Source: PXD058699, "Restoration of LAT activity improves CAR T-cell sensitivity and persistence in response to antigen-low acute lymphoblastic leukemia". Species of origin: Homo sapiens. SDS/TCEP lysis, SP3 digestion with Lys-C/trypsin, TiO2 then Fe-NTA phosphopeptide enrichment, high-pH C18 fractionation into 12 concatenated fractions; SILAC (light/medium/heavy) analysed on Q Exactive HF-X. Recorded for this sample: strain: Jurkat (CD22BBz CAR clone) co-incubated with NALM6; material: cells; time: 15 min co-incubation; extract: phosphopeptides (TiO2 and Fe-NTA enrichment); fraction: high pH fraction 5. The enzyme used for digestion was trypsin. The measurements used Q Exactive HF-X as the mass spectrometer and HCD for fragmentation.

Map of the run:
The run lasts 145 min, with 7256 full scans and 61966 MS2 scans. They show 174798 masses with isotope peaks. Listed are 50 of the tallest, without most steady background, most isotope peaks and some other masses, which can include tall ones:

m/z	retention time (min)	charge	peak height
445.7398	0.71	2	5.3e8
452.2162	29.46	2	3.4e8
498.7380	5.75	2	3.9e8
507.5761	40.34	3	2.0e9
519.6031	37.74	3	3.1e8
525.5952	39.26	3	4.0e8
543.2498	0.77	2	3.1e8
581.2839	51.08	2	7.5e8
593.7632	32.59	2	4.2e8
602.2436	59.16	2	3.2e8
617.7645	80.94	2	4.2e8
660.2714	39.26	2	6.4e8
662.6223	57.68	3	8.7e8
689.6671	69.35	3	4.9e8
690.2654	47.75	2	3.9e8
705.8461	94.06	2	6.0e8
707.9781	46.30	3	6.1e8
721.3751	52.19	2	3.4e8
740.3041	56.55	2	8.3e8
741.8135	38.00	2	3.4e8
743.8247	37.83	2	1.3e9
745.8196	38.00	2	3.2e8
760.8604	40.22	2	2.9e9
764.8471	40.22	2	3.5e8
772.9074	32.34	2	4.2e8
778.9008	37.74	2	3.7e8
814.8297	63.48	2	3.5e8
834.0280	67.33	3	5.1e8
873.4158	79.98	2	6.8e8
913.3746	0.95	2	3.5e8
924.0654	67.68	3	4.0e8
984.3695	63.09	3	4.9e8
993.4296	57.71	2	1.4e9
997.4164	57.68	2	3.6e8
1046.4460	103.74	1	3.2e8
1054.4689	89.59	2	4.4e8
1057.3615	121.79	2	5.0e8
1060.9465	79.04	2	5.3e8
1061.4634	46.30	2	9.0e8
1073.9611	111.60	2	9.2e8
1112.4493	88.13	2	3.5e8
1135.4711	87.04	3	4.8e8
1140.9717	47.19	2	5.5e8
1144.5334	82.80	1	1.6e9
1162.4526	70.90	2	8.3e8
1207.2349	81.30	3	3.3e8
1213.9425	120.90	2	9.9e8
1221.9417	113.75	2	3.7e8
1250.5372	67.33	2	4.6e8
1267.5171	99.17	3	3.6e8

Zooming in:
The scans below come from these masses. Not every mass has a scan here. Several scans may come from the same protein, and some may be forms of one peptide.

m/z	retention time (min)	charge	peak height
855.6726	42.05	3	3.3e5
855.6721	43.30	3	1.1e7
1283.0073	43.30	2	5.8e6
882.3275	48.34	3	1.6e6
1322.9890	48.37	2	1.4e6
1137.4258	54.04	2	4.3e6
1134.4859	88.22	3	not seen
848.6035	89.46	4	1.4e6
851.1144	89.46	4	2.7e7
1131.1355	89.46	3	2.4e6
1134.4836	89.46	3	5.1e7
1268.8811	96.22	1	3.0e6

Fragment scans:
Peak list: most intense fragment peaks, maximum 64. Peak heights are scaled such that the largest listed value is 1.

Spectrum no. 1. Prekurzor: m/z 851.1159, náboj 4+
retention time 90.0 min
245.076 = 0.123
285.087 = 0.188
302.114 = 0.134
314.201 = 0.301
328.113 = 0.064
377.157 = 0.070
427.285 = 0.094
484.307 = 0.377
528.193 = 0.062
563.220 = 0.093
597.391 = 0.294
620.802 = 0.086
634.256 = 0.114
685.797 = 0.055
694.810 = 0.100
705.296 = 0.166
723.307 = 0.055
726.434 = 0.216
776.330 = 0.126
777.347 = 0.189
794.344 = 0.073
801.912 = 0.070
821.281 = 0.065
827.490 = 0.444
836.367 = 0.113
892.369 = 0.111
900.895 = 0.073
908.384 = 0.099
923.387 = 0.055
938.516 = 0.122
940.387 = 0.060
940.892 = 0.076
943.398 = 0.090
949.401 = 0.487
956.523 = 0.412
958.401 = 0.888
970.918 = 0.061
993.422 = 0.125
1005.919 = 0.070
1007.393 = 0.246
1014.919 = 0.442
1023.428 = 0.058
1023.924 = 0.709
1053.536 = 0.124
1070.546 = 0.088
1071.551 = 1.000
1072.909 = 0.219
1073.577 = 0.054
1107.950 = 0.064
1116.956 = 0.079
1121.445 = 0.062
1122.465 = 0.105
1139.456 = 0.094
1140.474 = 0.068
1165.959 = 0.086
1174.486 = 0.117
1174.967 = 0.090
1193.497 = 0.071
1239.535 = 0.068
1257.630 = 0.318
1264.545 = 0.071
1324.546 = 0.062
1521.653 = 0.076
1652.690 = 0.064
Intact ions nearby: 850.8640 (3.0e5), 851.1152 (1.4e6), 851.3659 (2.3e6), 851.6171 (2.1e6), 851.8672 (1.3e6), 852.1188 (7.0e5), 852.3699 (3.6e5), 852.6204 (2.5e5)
Leading candidate: SS(ph)THGEAAAETDSR(+6)PADEDMWDETELGLYK(+4)
Conf.: 0.50
Competing matches: SST(ph)HGEAAAETDSR(+6)PADEDMWDETELGLYK(+4) (prob. 0.25); S(ph)STHGEAAAETDSR(+6)PADEDMWDETELGLYK(+4) (prob. 0.20)
From: E3 ubiquitin-protein ligase UHRF1 (UHRF1, Q96T88)
Fragment annotation (top candidate): 314.201 = y2, 427.285 = y3, 484.307 = y4, 597.391 = y5, 726.434 = y6, 956.523 = y8, 1071.551 = y9, 1257.630 = y10, 821.281 = b8, 1007.393 = b19++, 1072.909 = b20++, 1165.959 = b21++, 938.516 = y8-H2O, 1053.536 = y9-H2O, 620.802 = y10-NH3++, 723.307 = b8-H3PO4, 794.344 = b9-H3PO4, 923.387 = b10-H3PO4, 1139.456 = b12-H3PO4, 694.810 = b14-H3PO4++, 836.367 = b17-H3PO4++, 900.895 = b18-H3PO4++, 958.401 = b19-H3PO4++, 1023.924 = b20-H3PO4++, 1116.956 = b21-H3PO4++, 1174.486 = b22-H3PO4++, 245.076 = int DE, 302.114 = int WD, 528.193 = int PADED

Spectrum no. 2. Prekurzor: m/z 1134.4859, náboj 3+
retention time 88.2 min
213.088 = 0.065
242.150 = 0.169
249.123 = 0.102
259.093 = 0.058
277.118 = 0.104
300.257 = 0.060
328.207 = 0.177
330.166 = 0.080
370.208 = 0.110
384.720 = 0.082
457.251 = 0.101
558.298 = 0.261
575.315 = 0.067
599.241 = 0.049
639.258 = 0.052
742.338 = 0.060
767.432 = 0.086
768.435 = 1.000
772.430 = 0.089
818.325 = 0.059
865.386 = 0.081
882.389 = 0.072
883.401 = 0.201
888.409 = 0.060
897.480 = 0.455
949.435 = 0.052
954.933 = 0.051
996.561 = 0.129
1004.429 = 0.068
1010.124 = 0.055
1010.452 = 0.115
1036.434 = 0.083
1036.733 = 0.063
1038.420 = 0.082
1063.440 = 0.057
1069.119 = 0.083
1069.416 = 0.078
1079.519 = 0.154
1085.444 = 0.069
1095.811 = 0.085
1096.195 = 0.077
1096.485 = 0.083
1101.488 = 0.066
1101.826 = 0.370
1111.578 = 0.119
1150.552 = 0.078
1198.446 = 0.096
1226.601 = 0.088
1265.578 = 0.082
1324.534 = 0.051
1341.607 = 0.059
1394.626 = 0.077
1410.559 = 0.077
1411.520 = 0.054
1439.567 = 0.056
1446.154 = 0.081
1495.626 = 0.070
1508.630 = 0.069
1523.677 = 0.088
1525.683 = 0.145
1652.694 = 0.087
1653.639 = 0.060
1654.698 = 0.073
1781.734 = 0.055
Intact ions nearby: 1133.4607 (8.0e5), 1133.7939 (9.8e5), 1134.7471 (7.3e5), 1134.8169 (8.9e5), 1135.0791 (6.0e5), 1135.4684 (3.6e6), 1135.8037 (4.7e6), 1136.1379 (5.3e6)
Leading candidate: S(ph)STHGEAAAETDSR(+6)PADEDMWDETELGLYK(+4)
Conf.: 0.15
Competing matches: SSTHGEAAAETDSR(+6)PADEDMWDET(ph)ELGLYK(+4) (prob. 0.10); THSLSNADGQYDPY(ph)TDSRFRNSSMSLDEK (prob. 0.10); SSTHGEAAAETDS(ph)R(+6)PADEDMWDETELGLYK(+4) (prob. 0.10)
From: E3 ubiquitin-protein ligase UHRF1 (UHRF1, Q96T88), if the peptide is right
Fragment annotation (top candidate): 1523.677 = y27++, 1654.698 = b16, 865.386 = y14-H2O++, 949.435 = y16-H2O++, 1446.154 = y26-H2O++, 1410.559 = b26-H3PO4++, 1495.626 = b28-H3PO4++, 1101.826 = p-H3PO4+++

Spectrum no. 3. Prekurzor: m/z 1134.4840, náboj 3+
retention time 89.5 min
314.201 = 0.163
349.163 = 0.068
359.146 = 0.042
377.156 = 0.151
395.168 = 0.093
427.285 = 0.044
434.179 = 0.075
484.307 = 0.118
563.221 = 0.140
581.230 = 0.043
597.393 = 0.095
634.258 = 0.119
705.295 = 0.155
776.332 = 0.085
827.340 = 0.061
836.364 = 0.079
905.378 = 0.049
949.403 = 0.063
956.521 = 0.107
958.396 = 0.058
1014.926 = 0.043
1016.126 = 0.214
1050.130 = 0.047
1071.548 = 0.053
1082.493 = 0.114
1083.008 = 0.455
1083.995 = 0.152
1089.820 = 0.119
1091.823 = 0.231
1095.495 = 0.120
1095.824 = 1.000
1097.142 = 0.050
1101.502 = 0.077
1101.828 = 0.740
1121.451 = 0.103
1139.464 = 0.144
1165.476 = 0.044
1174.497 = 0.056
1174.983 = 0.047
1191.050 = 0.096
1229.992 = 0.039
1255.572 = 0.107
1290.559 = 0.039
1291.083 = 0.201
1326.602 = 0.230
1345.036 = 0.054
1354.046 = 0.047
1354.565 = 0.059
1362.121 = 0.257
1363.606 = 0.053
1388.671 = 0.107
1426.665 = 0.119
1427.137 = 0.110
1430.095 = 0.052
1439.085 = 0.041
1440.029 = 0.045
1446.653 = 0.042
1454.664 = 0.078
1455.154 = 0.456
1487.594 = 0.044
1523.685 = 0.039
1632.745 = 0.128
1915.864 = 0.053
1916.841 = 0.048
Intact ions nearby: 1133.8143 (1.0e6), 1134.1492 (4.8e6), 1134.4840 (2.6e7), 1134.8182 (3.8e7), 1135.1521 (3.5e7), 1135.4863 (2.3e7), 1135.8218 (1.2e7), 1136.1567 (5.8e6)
Leading candidate: S(ph)STHGEAAAETDSR(+6)PADEDMWDETELGLYK(+4)
Conf.: 0.55
Competing matches: SS(ph)THGEAAAETDSR(+6)PADEDMWDETELGLYK(+4) (prob. 0.35); SST(ph)HGEAAAETDSR(+6)PADEDMWDETELGLYK(+4) (prob. 0.05)
From: E3 ubiquitin-protein ligase UHRF1 (UHRF1, Q96T88)
Fragment annotation (top candidate): 314.201 = y2, 427.285 = y3, 484.307 = y4, 597.393 = y5, 956.521 = y8, 1071.548 = y9, 1388.671 = y11, 1632.745 = y13, 1915.864 = y16, 1083.008 = y18++, 1191.050 = y20++, 1255.572 = y21++, 1291.083 = y22++, 1326.602 = y23++, 1362.121 = y24++, 1455.154 = y26++, 1523.685 = y27++, 1016.126 = y27+++, 1446.653 = y26-NH3++, 395.168 = b4-H3PO4, 581.230 = b6-H3PO4, 1139.464 = b12-H3PO4, 836.364 = b17-H3PO4++, 958.396 = b19-H3PO4++, 1354.046 = b25-H3PO4++, 1439.085 = b27-H3PO4++, 1101.828 = p-H3PO4+++

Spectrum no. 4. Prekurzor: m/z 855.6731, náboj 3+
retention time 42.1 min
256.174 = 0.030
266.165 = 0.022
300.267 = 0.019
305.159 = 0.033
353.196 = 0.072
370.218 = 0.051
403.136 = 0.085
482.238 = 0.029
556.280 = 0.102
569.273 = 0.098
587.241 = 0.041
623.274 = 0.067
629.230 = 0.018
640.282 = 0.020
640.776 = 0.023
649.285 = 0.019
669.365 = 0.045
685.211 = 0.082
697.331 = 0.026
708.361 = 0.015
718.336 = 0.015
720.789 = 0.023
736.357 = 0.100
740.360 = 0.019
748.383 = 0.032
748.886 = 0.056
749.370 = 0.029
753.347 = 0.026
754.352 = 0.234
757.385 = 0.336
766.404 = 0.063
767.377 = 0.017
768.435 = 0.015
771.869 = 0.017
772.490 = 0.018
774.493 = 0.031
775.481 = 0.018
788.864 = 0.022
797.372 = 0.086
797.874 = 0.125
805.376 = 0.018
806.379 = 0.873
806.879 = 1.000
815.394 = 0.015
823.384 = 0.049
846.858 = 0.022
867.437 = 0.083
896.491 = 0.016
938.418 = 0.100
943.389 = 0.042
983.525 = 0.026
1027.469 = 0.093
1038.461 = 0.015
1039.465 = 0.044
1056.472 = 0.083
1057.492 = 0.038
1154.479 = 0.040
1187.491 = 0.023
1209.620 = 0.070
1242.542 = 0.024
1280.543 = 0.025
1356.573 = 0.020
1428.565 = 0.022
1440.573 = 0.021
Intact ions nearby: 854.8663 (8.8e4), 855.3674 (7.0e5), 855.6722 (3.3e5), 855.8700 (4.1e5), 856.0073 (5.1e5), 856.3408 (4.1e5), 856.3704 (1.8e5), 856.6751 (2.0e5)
Leading candidate: ER(+6)DSELSDTDS(ph)GC(cam)C(cam)LGQSESDK(+4)
Conf.: 0.98
From: E3 ubiquitin-protein ligase UHRF1 (UHRF1, Q96T88)
Fragment annotation: 266.165 = y2, 353.196 = y3, 482.238 = y4, 569.273 = y5, 697.331 = y6, 754.352 = y7, 867.437 = y8, 1027.469 = y9, 1187.491 = y10, 623.274 = b5, 736.357 = b6, 823.384 = b7, 938.418 = b8, 1039.465 = b9, 1154.479 = b10, 1428.565 = y13-H3PO4, 805.376 = b7-H2O, 1280.543 = b12-H3PO4, 640.776 = b12-H3PO4++, 1440.573 = b13-H3PO4, 720.789 = b13-H3PO4++, 708.361 = a6

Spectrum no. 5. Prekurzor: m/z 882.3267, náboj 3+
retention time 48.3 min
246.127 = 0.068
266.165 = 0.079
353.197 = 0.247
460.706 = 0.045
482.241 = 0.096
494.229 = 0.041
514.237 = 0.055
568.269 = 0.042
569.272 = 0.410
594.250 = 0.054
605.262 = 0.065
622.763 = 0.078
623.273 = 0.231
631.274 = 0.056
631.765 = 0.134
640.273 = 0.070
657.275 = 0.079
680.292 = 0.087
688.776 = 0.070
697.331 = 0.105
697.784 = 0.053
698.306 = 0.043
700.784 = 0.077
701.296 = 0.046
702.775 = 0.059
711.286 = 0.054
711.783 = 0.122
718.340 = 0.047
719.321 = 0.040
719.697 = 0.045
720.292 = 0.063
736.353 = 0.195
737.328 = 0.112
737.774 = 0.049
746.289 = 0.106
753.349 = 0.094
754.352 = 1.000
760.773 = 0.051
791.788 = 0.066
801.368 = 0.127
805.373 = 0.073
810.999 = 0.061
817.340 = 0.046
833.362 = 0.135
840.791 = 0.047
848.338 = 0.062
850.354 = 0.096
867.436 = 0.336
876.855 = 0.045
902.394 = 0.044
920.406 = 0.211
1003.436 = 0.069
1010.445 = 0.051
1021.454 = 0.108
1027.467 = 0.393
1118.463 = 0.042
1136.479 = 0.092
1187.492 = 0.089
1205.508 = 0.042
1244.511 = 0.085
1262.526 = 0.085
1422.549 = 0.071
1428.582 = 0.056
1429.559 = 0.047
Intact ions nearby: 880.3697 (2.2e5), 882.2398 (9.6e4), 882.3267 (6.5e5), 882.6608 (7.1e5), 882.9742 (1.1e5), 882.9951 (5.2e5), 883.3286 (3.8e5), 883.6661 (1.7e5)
Relative to scan 4, the neutral mass is about 79.96 Da heavier. Shared peaks include scan 4's y3, y4, y5, y6, y7, y8, y9 and y10.
Leading candidate: ER(+6)DSELS(ph)DTDS(ph)GC(cam)C(cam)LGQSESDK(+4)
Conf.: 0.95
From: E3 ubiquitin-protein ligase UHRF1 (UHRF1, Q96T88)
Fragment annotation: 266.165 = y2, 353.197 = y3, 482.241 = y4, 569.272 = y5, 697.331 = y6, 754.352 = y7, 867.436 = y8, 1027.467 = y9, 514.237 = y9++, 1187.492 = y10, 594.250 = y10++, 1244.511 = y11, 622.763 = y11++, 494.229 = b4, 623.273 = b5, 736.353 = b6, 737.328 = y7-NH3, 1010.445 = y9-NH3, 657.275 = y12-H3PO4++, 605.262 = b5-H2O, 718.340 = b6-H2O, 805.373 = b7-H3PO4, 920.406 = b8-H3PO4, 460.706 = b8-H3PO4++, 1021.454 = b9-H3PO4, 1136.479 = b10-H3PO4, 760.773 = b13-H3PO4++, 840.791 = b14-H3PO4++

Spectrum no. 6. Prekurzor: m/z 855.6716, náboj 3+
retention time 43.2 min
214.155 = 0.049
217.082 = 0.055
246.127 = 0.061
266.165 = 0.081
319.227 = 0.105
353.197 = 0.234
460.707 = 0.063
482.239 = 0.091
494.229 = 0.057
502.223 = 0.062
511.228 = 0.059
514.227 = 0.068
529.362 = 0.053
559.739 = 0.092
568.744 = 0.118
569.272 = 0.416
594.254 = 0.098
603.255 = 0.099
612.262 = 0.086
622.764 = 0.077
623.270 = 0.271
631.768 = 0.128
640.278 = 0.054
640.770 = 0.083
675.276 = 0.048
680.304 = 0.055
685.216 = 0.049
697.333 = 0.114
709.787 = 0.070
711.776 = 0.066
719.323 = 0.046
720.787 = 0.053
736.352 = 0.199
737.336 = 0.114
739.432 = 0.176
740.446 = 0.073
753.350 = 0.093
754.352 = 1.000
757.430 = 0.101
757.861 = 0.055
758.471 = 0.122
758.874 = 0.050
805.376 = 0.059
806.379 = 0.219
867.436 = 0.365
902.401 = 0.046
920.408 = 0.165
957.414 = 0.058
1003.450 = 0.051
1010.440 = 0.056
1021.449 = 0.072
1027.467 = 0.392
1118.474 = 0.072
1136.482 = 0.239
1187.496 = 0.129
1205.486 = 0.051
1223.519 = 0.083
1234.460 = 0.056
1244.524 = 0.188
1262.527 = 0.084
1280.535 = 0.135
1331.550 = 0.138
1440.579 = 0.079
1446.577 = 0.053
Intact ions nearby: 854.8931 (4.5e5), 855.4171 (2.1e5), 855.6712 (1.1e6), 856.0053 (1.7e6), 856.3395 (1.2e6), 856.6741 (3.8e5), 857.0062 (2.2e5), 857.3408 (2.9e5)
The same precursor as scan 4. A modification may sit on another residue here, which would move the fragments between the two sites. Shared peaks include scan 4's y3, y4, y5, y6, y7, y8, y9 and y10.
Leading candidate: ER(+6)DSELS(ph)DTDSGC(cam)C(cam)LGQSESDK(+4)
Conf.: 0.98
From: E3 ubiquitin-protein ligase UHRF1 (UHRF1, Q96T88)
Fragment annotation: 266.165 = y2, 353.197 = y3, 482.239 = y4, 569.272 = y5, 697.333 = y6, 754.352 = y7, 867.436 = y8, 1027.467 = y9, 1187.496 = y10, 594.254 = y10++, 1244.524 = y11, 622.764 = y11++, 1331.550 = y12, 1446.577 = y13, 494.229 = b4, 623.270 = b5, 736.352 = b6, 1234.460 = b10, 680.304 = y6-NH3, 1010.440 = y9-NH3, 719.323 = b6-NH3, 805.376 = b7-H3PO4, 920.408 = b8-H3PO4, 460.707 = b8-H3PO4++, 1021.449 = b9-H3PO4, 511.228 = b9-H3PO4++, 1136.482 = b10-H3PO4, 568.744 = b10-H3PO4++, 1223.519 = b11-H3PO4, 612.262 = b11-H3PO4++, 1280.535 = b12-H3PO4, 640.770 = b12-H3PO4++, 720.787 = b13-H3PO4++, 217.082 = int SE

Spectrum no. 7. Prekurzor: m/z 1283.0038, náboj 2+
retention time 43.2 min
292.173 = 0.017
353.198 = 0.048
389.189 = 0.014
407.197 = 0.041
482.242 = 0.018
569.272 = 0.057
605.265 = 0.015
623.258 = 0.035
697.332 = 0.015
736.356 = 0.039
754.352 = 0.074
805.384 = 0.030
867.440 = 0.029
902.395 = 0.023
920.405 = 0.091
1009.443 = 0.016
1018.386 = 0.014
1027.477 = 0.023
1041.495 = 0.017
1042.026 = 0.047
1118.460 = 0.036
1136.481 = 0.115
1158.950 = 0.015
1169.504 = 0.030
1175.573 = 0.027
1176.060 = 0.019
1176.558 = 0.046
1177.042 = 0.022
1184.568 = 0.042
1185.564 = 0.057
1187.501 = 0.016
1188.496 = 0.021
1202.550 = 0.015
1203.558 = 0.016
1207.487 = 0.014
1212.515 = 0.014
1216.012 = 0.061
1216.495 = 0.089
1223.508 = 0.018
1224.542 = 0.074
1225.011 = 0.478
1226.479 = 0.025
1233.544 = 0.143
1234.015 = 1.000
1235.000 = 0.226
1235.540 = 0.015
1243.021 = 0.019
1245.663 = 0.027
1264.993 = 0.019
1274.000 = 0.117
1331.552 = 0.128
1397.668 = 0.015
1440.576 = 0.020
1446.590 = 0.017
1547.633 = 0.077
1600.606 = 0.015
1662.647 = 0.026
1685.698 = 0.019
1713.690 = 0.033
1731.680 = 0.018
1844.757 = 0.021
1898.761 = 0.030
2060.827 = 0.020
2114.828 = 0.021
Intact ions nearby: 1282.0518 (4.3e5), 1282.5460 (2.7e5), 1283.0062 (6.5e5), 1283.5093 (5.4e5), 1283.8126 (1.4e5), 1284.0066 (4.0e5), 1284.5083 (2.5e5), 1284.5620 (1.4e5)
Same neutral mass as scan 6, at another charge and at about the same time. The peaks in common include that scan's y5, y6, y7, y8, y9, y10, y12 and y13.
Leading candidate: ER(+6)DSELS(ph)DTDSGC(cam)C(cam)LGQSESDK(+4)
Conf.: 0.90
Competing matches: ER(+6)DS(ph)ELSDTDSGC(cam)C(cam)LGQSESDK(+4) (prob. 0.05)
From: E3 ubiquitin-protein ligase UHRF1 (UHRF1, Q96T88)
Fragment annotation (top candidate): 353.198 = y3, 482.242 = y4, 569.272 = y5, 697.332 = y6, 754.352 = y7, 867.440 = y8, 1027.477 = y9, 1187.501 = y10, 1331.552 = y12, 1446.590 = y13, 1547.633 = y14, 1662.647 = y15, 292.173 = b2, 407.197 = b3, 736.356 = b6, 1018.386 = b8, 1169.504 = y10-H2O, 1731.680 = y16-H3PO4, 1844.757 = y17-H3PO4, 2060.827 = y19-H3PO4, 389.189 = b3-H2O, 605.265 = b5-H2O, 805.384 = b7-H3PO4, 920.405 = b8-H3PO4, 1136.481 = b10-H3PO4, 1223.508 = b11-H3PO4, 1440.576 = b13-H3PO4, 1600.606 = b14-H3PO4, 1713.690 = b15-H3PO4, 1898.761 = b17-H3PO4, 2114.828 = b19-H3PO4, 1158.950 = b21-H3PO4++, 1234.015 = p-H3PO4++, 1274.000 = p-H2O++, 1188.496 = y10 isotope

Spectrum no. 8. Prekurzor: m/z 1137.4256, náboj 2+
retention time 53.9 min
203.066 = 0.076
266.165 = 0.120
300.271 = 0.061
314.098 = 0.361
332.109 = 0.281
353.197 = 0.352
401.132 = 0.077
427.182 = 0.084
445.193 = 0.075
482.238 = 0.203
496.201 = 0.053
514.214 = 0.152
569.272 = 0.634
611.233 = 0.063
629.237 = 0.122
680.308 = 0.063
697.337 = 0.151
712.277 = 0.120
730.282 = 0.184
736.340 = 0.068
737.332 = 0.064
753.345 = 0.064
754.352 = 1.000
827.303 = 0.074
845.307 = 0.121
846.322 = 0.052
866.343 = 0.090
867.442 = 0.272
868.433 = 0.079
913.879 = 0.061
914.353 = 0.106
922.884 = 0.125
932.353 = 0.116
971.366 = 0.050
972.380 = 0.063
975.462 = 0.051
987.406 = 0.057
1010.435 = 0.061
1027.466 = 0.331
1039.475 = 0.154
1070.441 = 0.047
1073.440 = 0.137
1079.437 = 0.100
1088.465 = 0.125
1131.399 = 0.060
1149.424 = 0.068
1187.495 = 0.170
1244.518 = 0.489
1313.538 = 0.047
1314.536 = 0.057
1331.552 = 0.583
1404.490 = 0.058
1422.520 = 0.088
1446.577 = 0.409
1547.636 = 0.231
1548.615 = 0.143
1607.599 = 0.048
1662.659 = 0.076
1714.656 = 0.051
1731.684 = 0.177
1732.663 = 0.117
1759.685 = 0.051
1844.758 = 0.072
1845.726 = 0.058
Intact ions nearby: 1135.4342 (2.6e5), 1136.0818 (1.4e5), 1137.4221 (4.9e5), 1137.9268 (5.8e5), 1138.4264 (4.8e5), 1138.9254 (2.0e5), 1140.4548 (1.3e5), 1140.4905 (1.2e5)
Relative to scan 6, the neutral mass is about 291.16 Da lighter. Recurring here: that scan's y6, y7, y8, y9, y10, y11, y12 and y13. Moved by the same mass: that scan's b4 to 203.066 (b2 here), b5 to 332.109 (b3 here), b6 to 445.193 (b4 here).
Leading candidate: DSELS(ph)DTDSGC(cam)C(cam)LGQSESDK(+4)
Conf.: 0.99
From: E3 ubiquitin-protein ligase UHRF1 (UHRF1, Q96T88)
Fragment annotation: 266.165 = y2, 353.197 = y3, 482.238 = y4, 569.272 = y5, 697.337 = y6, 754.352 = y7, 867.442 = y8, 1027.466 = y9, 1187.495 = y10, 1244.518 = y11, 1331.552 = y12, 1446.577 = y13, 1547.636 = y14, 1662.659 = y15, 203.066 = b2, 332.109 = b3, 445.193 = b4, 680.308 = y6-NH3, 736.340 = y7-H2O, 737.332 = y7-NH3, 1010.435 = y9-NH3, 1313.538 = y12-H2O, 1314.536 = y12-NH3, 1731.684 = y16-H3PO4, 866.343 = y16-H3PO4++, 1844.758 = y17-H3PO4, 922.884 = y17-H3PO4++, 987.406 = y18-H3PO4++, 314.098 = b3-H2O, 427.182 = b4-H2O, 514.214 = b5-H3PO4, 629.237 = b6-H3PO4, 730.282 = b7-H3PO4, 932.353 = b9-H3PO4, 1422.520 = b13-H3PO4, 1607.599 = b15-H3PO4

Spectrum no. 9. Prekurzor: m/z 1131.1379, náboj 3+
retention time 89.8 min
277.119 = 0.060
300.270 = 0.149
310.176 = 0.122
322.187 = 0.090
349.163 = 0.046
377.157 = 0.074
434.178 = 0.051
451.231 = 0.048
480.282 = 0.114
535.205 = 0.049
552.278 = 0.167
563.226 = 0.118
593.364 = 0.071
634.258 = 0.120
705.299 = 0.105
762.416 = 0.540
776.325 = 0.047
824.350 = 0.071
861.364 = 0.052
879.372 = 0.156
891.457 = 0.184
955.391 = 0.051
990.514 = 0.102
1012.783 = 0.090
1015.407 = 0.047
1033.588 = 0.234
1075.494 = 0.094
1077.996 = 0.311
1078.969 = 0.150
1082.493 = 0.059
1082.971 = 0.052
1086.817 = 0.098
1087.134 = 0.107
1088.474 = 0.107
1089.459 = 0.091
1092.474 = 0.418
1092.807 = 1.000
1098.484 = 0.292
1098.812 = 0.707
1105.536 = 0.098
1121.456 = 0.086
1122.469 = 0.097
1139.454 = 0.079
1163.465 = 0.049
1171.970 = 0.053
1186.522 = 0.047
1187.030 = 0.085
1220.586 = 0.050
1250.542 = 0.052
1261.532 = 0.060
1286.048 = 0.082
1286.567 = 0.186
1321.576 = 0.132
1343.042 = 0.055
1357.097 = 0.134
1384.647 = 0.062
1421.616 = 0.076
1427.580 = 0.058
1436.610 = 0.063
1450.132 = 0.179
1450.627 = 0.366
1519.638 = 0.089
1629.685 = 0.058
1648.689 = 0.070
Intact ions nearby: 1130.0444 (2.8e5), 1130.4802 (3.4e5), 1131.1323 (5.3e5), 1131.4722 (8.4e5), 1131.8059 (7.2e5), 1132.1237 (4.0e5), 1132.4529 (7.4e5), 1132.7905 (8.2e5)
Leading candidate: S(ph)STHGEAAAETDSRPADEDMWDETELGLYK
Conf.: 0.80
Competing matches: SS(ph)THGEAAAETDSRPADEDMWDETELGLYK (prob. 0.10)
From: E3 ubiquitin-protein ligase UHRF1 (UHRF1, Q96T88)
Fragment annotation (top candidate): 310.176 = y2, 480.282 = y4, 593.364 = y5, 1384.647 = y11, 1077.996 = y18++, 1250.542 = y21++, 1286.048 = y22++, 1321.576 = y23++, 1357.097 = y24++, 1421.616 = y25++, 1450.132 = y26++, 1139.454 = b12-H3PO4, 955.391 = b19-H3PO4++, 1098.484 = p-H3PO4+++, 1098.812 = p-H3PO4+++ isotope, 1450.627 = y26++ isotope

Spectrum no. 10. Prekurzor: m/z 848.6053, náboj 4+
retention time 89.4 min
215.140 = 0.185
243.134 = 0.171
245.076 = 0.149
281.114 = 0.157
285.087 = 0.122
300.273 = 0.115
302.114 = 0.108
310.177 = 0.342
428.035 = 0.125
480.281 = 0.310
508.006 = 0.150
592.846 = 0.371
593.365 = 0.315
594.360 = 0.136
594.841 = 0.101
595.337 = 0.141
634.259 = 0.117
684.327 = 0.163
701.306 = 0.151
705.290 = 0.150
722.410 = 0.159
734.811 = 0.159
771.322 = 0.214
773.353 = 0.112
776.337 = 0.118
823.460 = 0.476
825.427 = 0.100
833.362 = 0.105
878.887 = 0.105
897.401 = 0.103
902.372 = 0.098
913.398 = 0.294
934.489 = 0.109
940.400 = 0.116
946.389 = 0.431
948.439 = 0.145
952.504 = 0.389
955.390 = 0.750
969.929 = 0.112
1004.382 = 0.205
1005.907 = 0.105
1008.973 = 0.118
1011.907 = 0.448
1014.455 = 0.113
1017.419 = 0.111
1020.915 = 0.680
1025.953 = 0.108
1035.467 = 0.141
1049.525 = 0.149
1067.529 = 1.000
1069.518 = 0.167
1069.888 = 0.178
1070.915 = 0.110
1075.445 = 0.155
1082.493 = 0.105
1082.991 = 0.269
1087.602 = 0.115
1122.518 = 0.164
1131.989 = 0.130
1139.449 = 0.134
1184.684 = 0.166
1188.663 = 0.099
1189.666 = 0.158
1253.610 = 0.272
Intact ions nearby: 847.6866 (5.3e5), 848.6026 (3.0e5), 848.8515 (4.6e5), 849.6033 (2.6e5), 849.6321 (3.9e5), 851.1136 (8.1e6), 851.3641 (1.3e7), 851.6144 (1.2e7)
Leading candidate: S(ph)STHGEAAAETDSRPADEDMWDETELGLYK
Conf.: 0.50
Competing matches: SS(ph)THGEAAAETDSRPADEDMWDETELGLYK (prob. 0.20); SST(ph)HGEAAAETDSRPADEDMWDETELGLYK (prob. 0.10)
From: E3 ubiquitin-protein ligase UHRF1 (UHRF1, Q96T88), if the peptide is right
Fragment annotation (top candidate): 310.177 = y2, 480.281 = y4, 593.365 = y5, 722.410 = y6, 823.460 = y7, 952.504 = y8, 1067.529 = y9, 1253.610 = y10, 1004.382 = b19++, 1069.888 = b20++, 934.489 = y8-H2O, 1049.525 = y9-H2O, 1025.953 = y17-NH3++, 1139.449 = b12-H3PO4, 833.362 = b17-H3PO4++, 955.390 = b19-H3PO4++, 1020.915 = b20-H3PO4++, 215.140 = int EL-CO, 243.134 = int EL, 245.076 = int DE, 302.114 = int WD

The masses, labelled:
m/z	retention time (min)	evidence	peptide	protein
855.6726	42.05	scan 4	ER(+6)DSELSDTDS(ph)GC(cam)C(cam)LGQSESDK(+4)	UHRF1
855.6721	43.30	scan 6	ER(+6)DSELS(ph)DTDSGC(cam)C(cam)LGQSESDK(+4)	UHRF1
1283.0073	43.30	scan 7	ER(+6)DSELS(ph)DTDSGC(cam)C(cam)LGQSESDK(+4) (site uncertain)	UHRF1
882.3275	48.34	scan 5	ER(+6)DSELS(ph)DTDS(ph)GC(cam)C(cam)LGQSESDK(+4)	UHRF1
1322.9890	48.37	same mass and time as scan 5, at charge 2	ER(+6)DSELS(ph)DTDS(ph)GC(cam)C(cam)LGQSESDK(+4)	UHRF1
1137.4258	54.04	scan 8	DSELS(ph)DTDSGC(cam)C(cam)LGQSESDK(+4)	UHRF1
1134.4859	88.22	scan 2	S(ph)STHGEAAAETDSR(+6)PADEDMWDETELGLYK(+4) (only a guess)	UHRF1, if the peptide is right
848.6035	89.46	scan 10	S(ph)STHGEAAAETDSRPADEDMWDETELGLYK (only a guess)	UHRF1, if the peptide is right
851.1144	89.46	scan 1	SS(ph)THGEAAAETDSR(+6)PADEDMWDETELGLYK(+4) (site uncertain)	UHRF1
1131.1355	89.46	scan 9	S(ph)STHGEAAAETDSRPADEDMWDETELGLYK (site uncertain)	UHRF1
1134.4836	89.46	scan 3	S(ph)STHGEAAAETDSR(+6)PADEDMWDETELGLYK(+4) (site uncertain)	UHRF1
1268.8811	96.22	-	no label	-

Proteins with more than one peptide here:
- Scans 1, 3, 4, 5, 6, 7, 8 and 9: 3 peptides of E3 ubiquitin-protein ligase UHRF1 (UHRF1, Q96T88). These scans cover residues 85-136 of its 793 residues. Scans 2 and 10 may belong here too.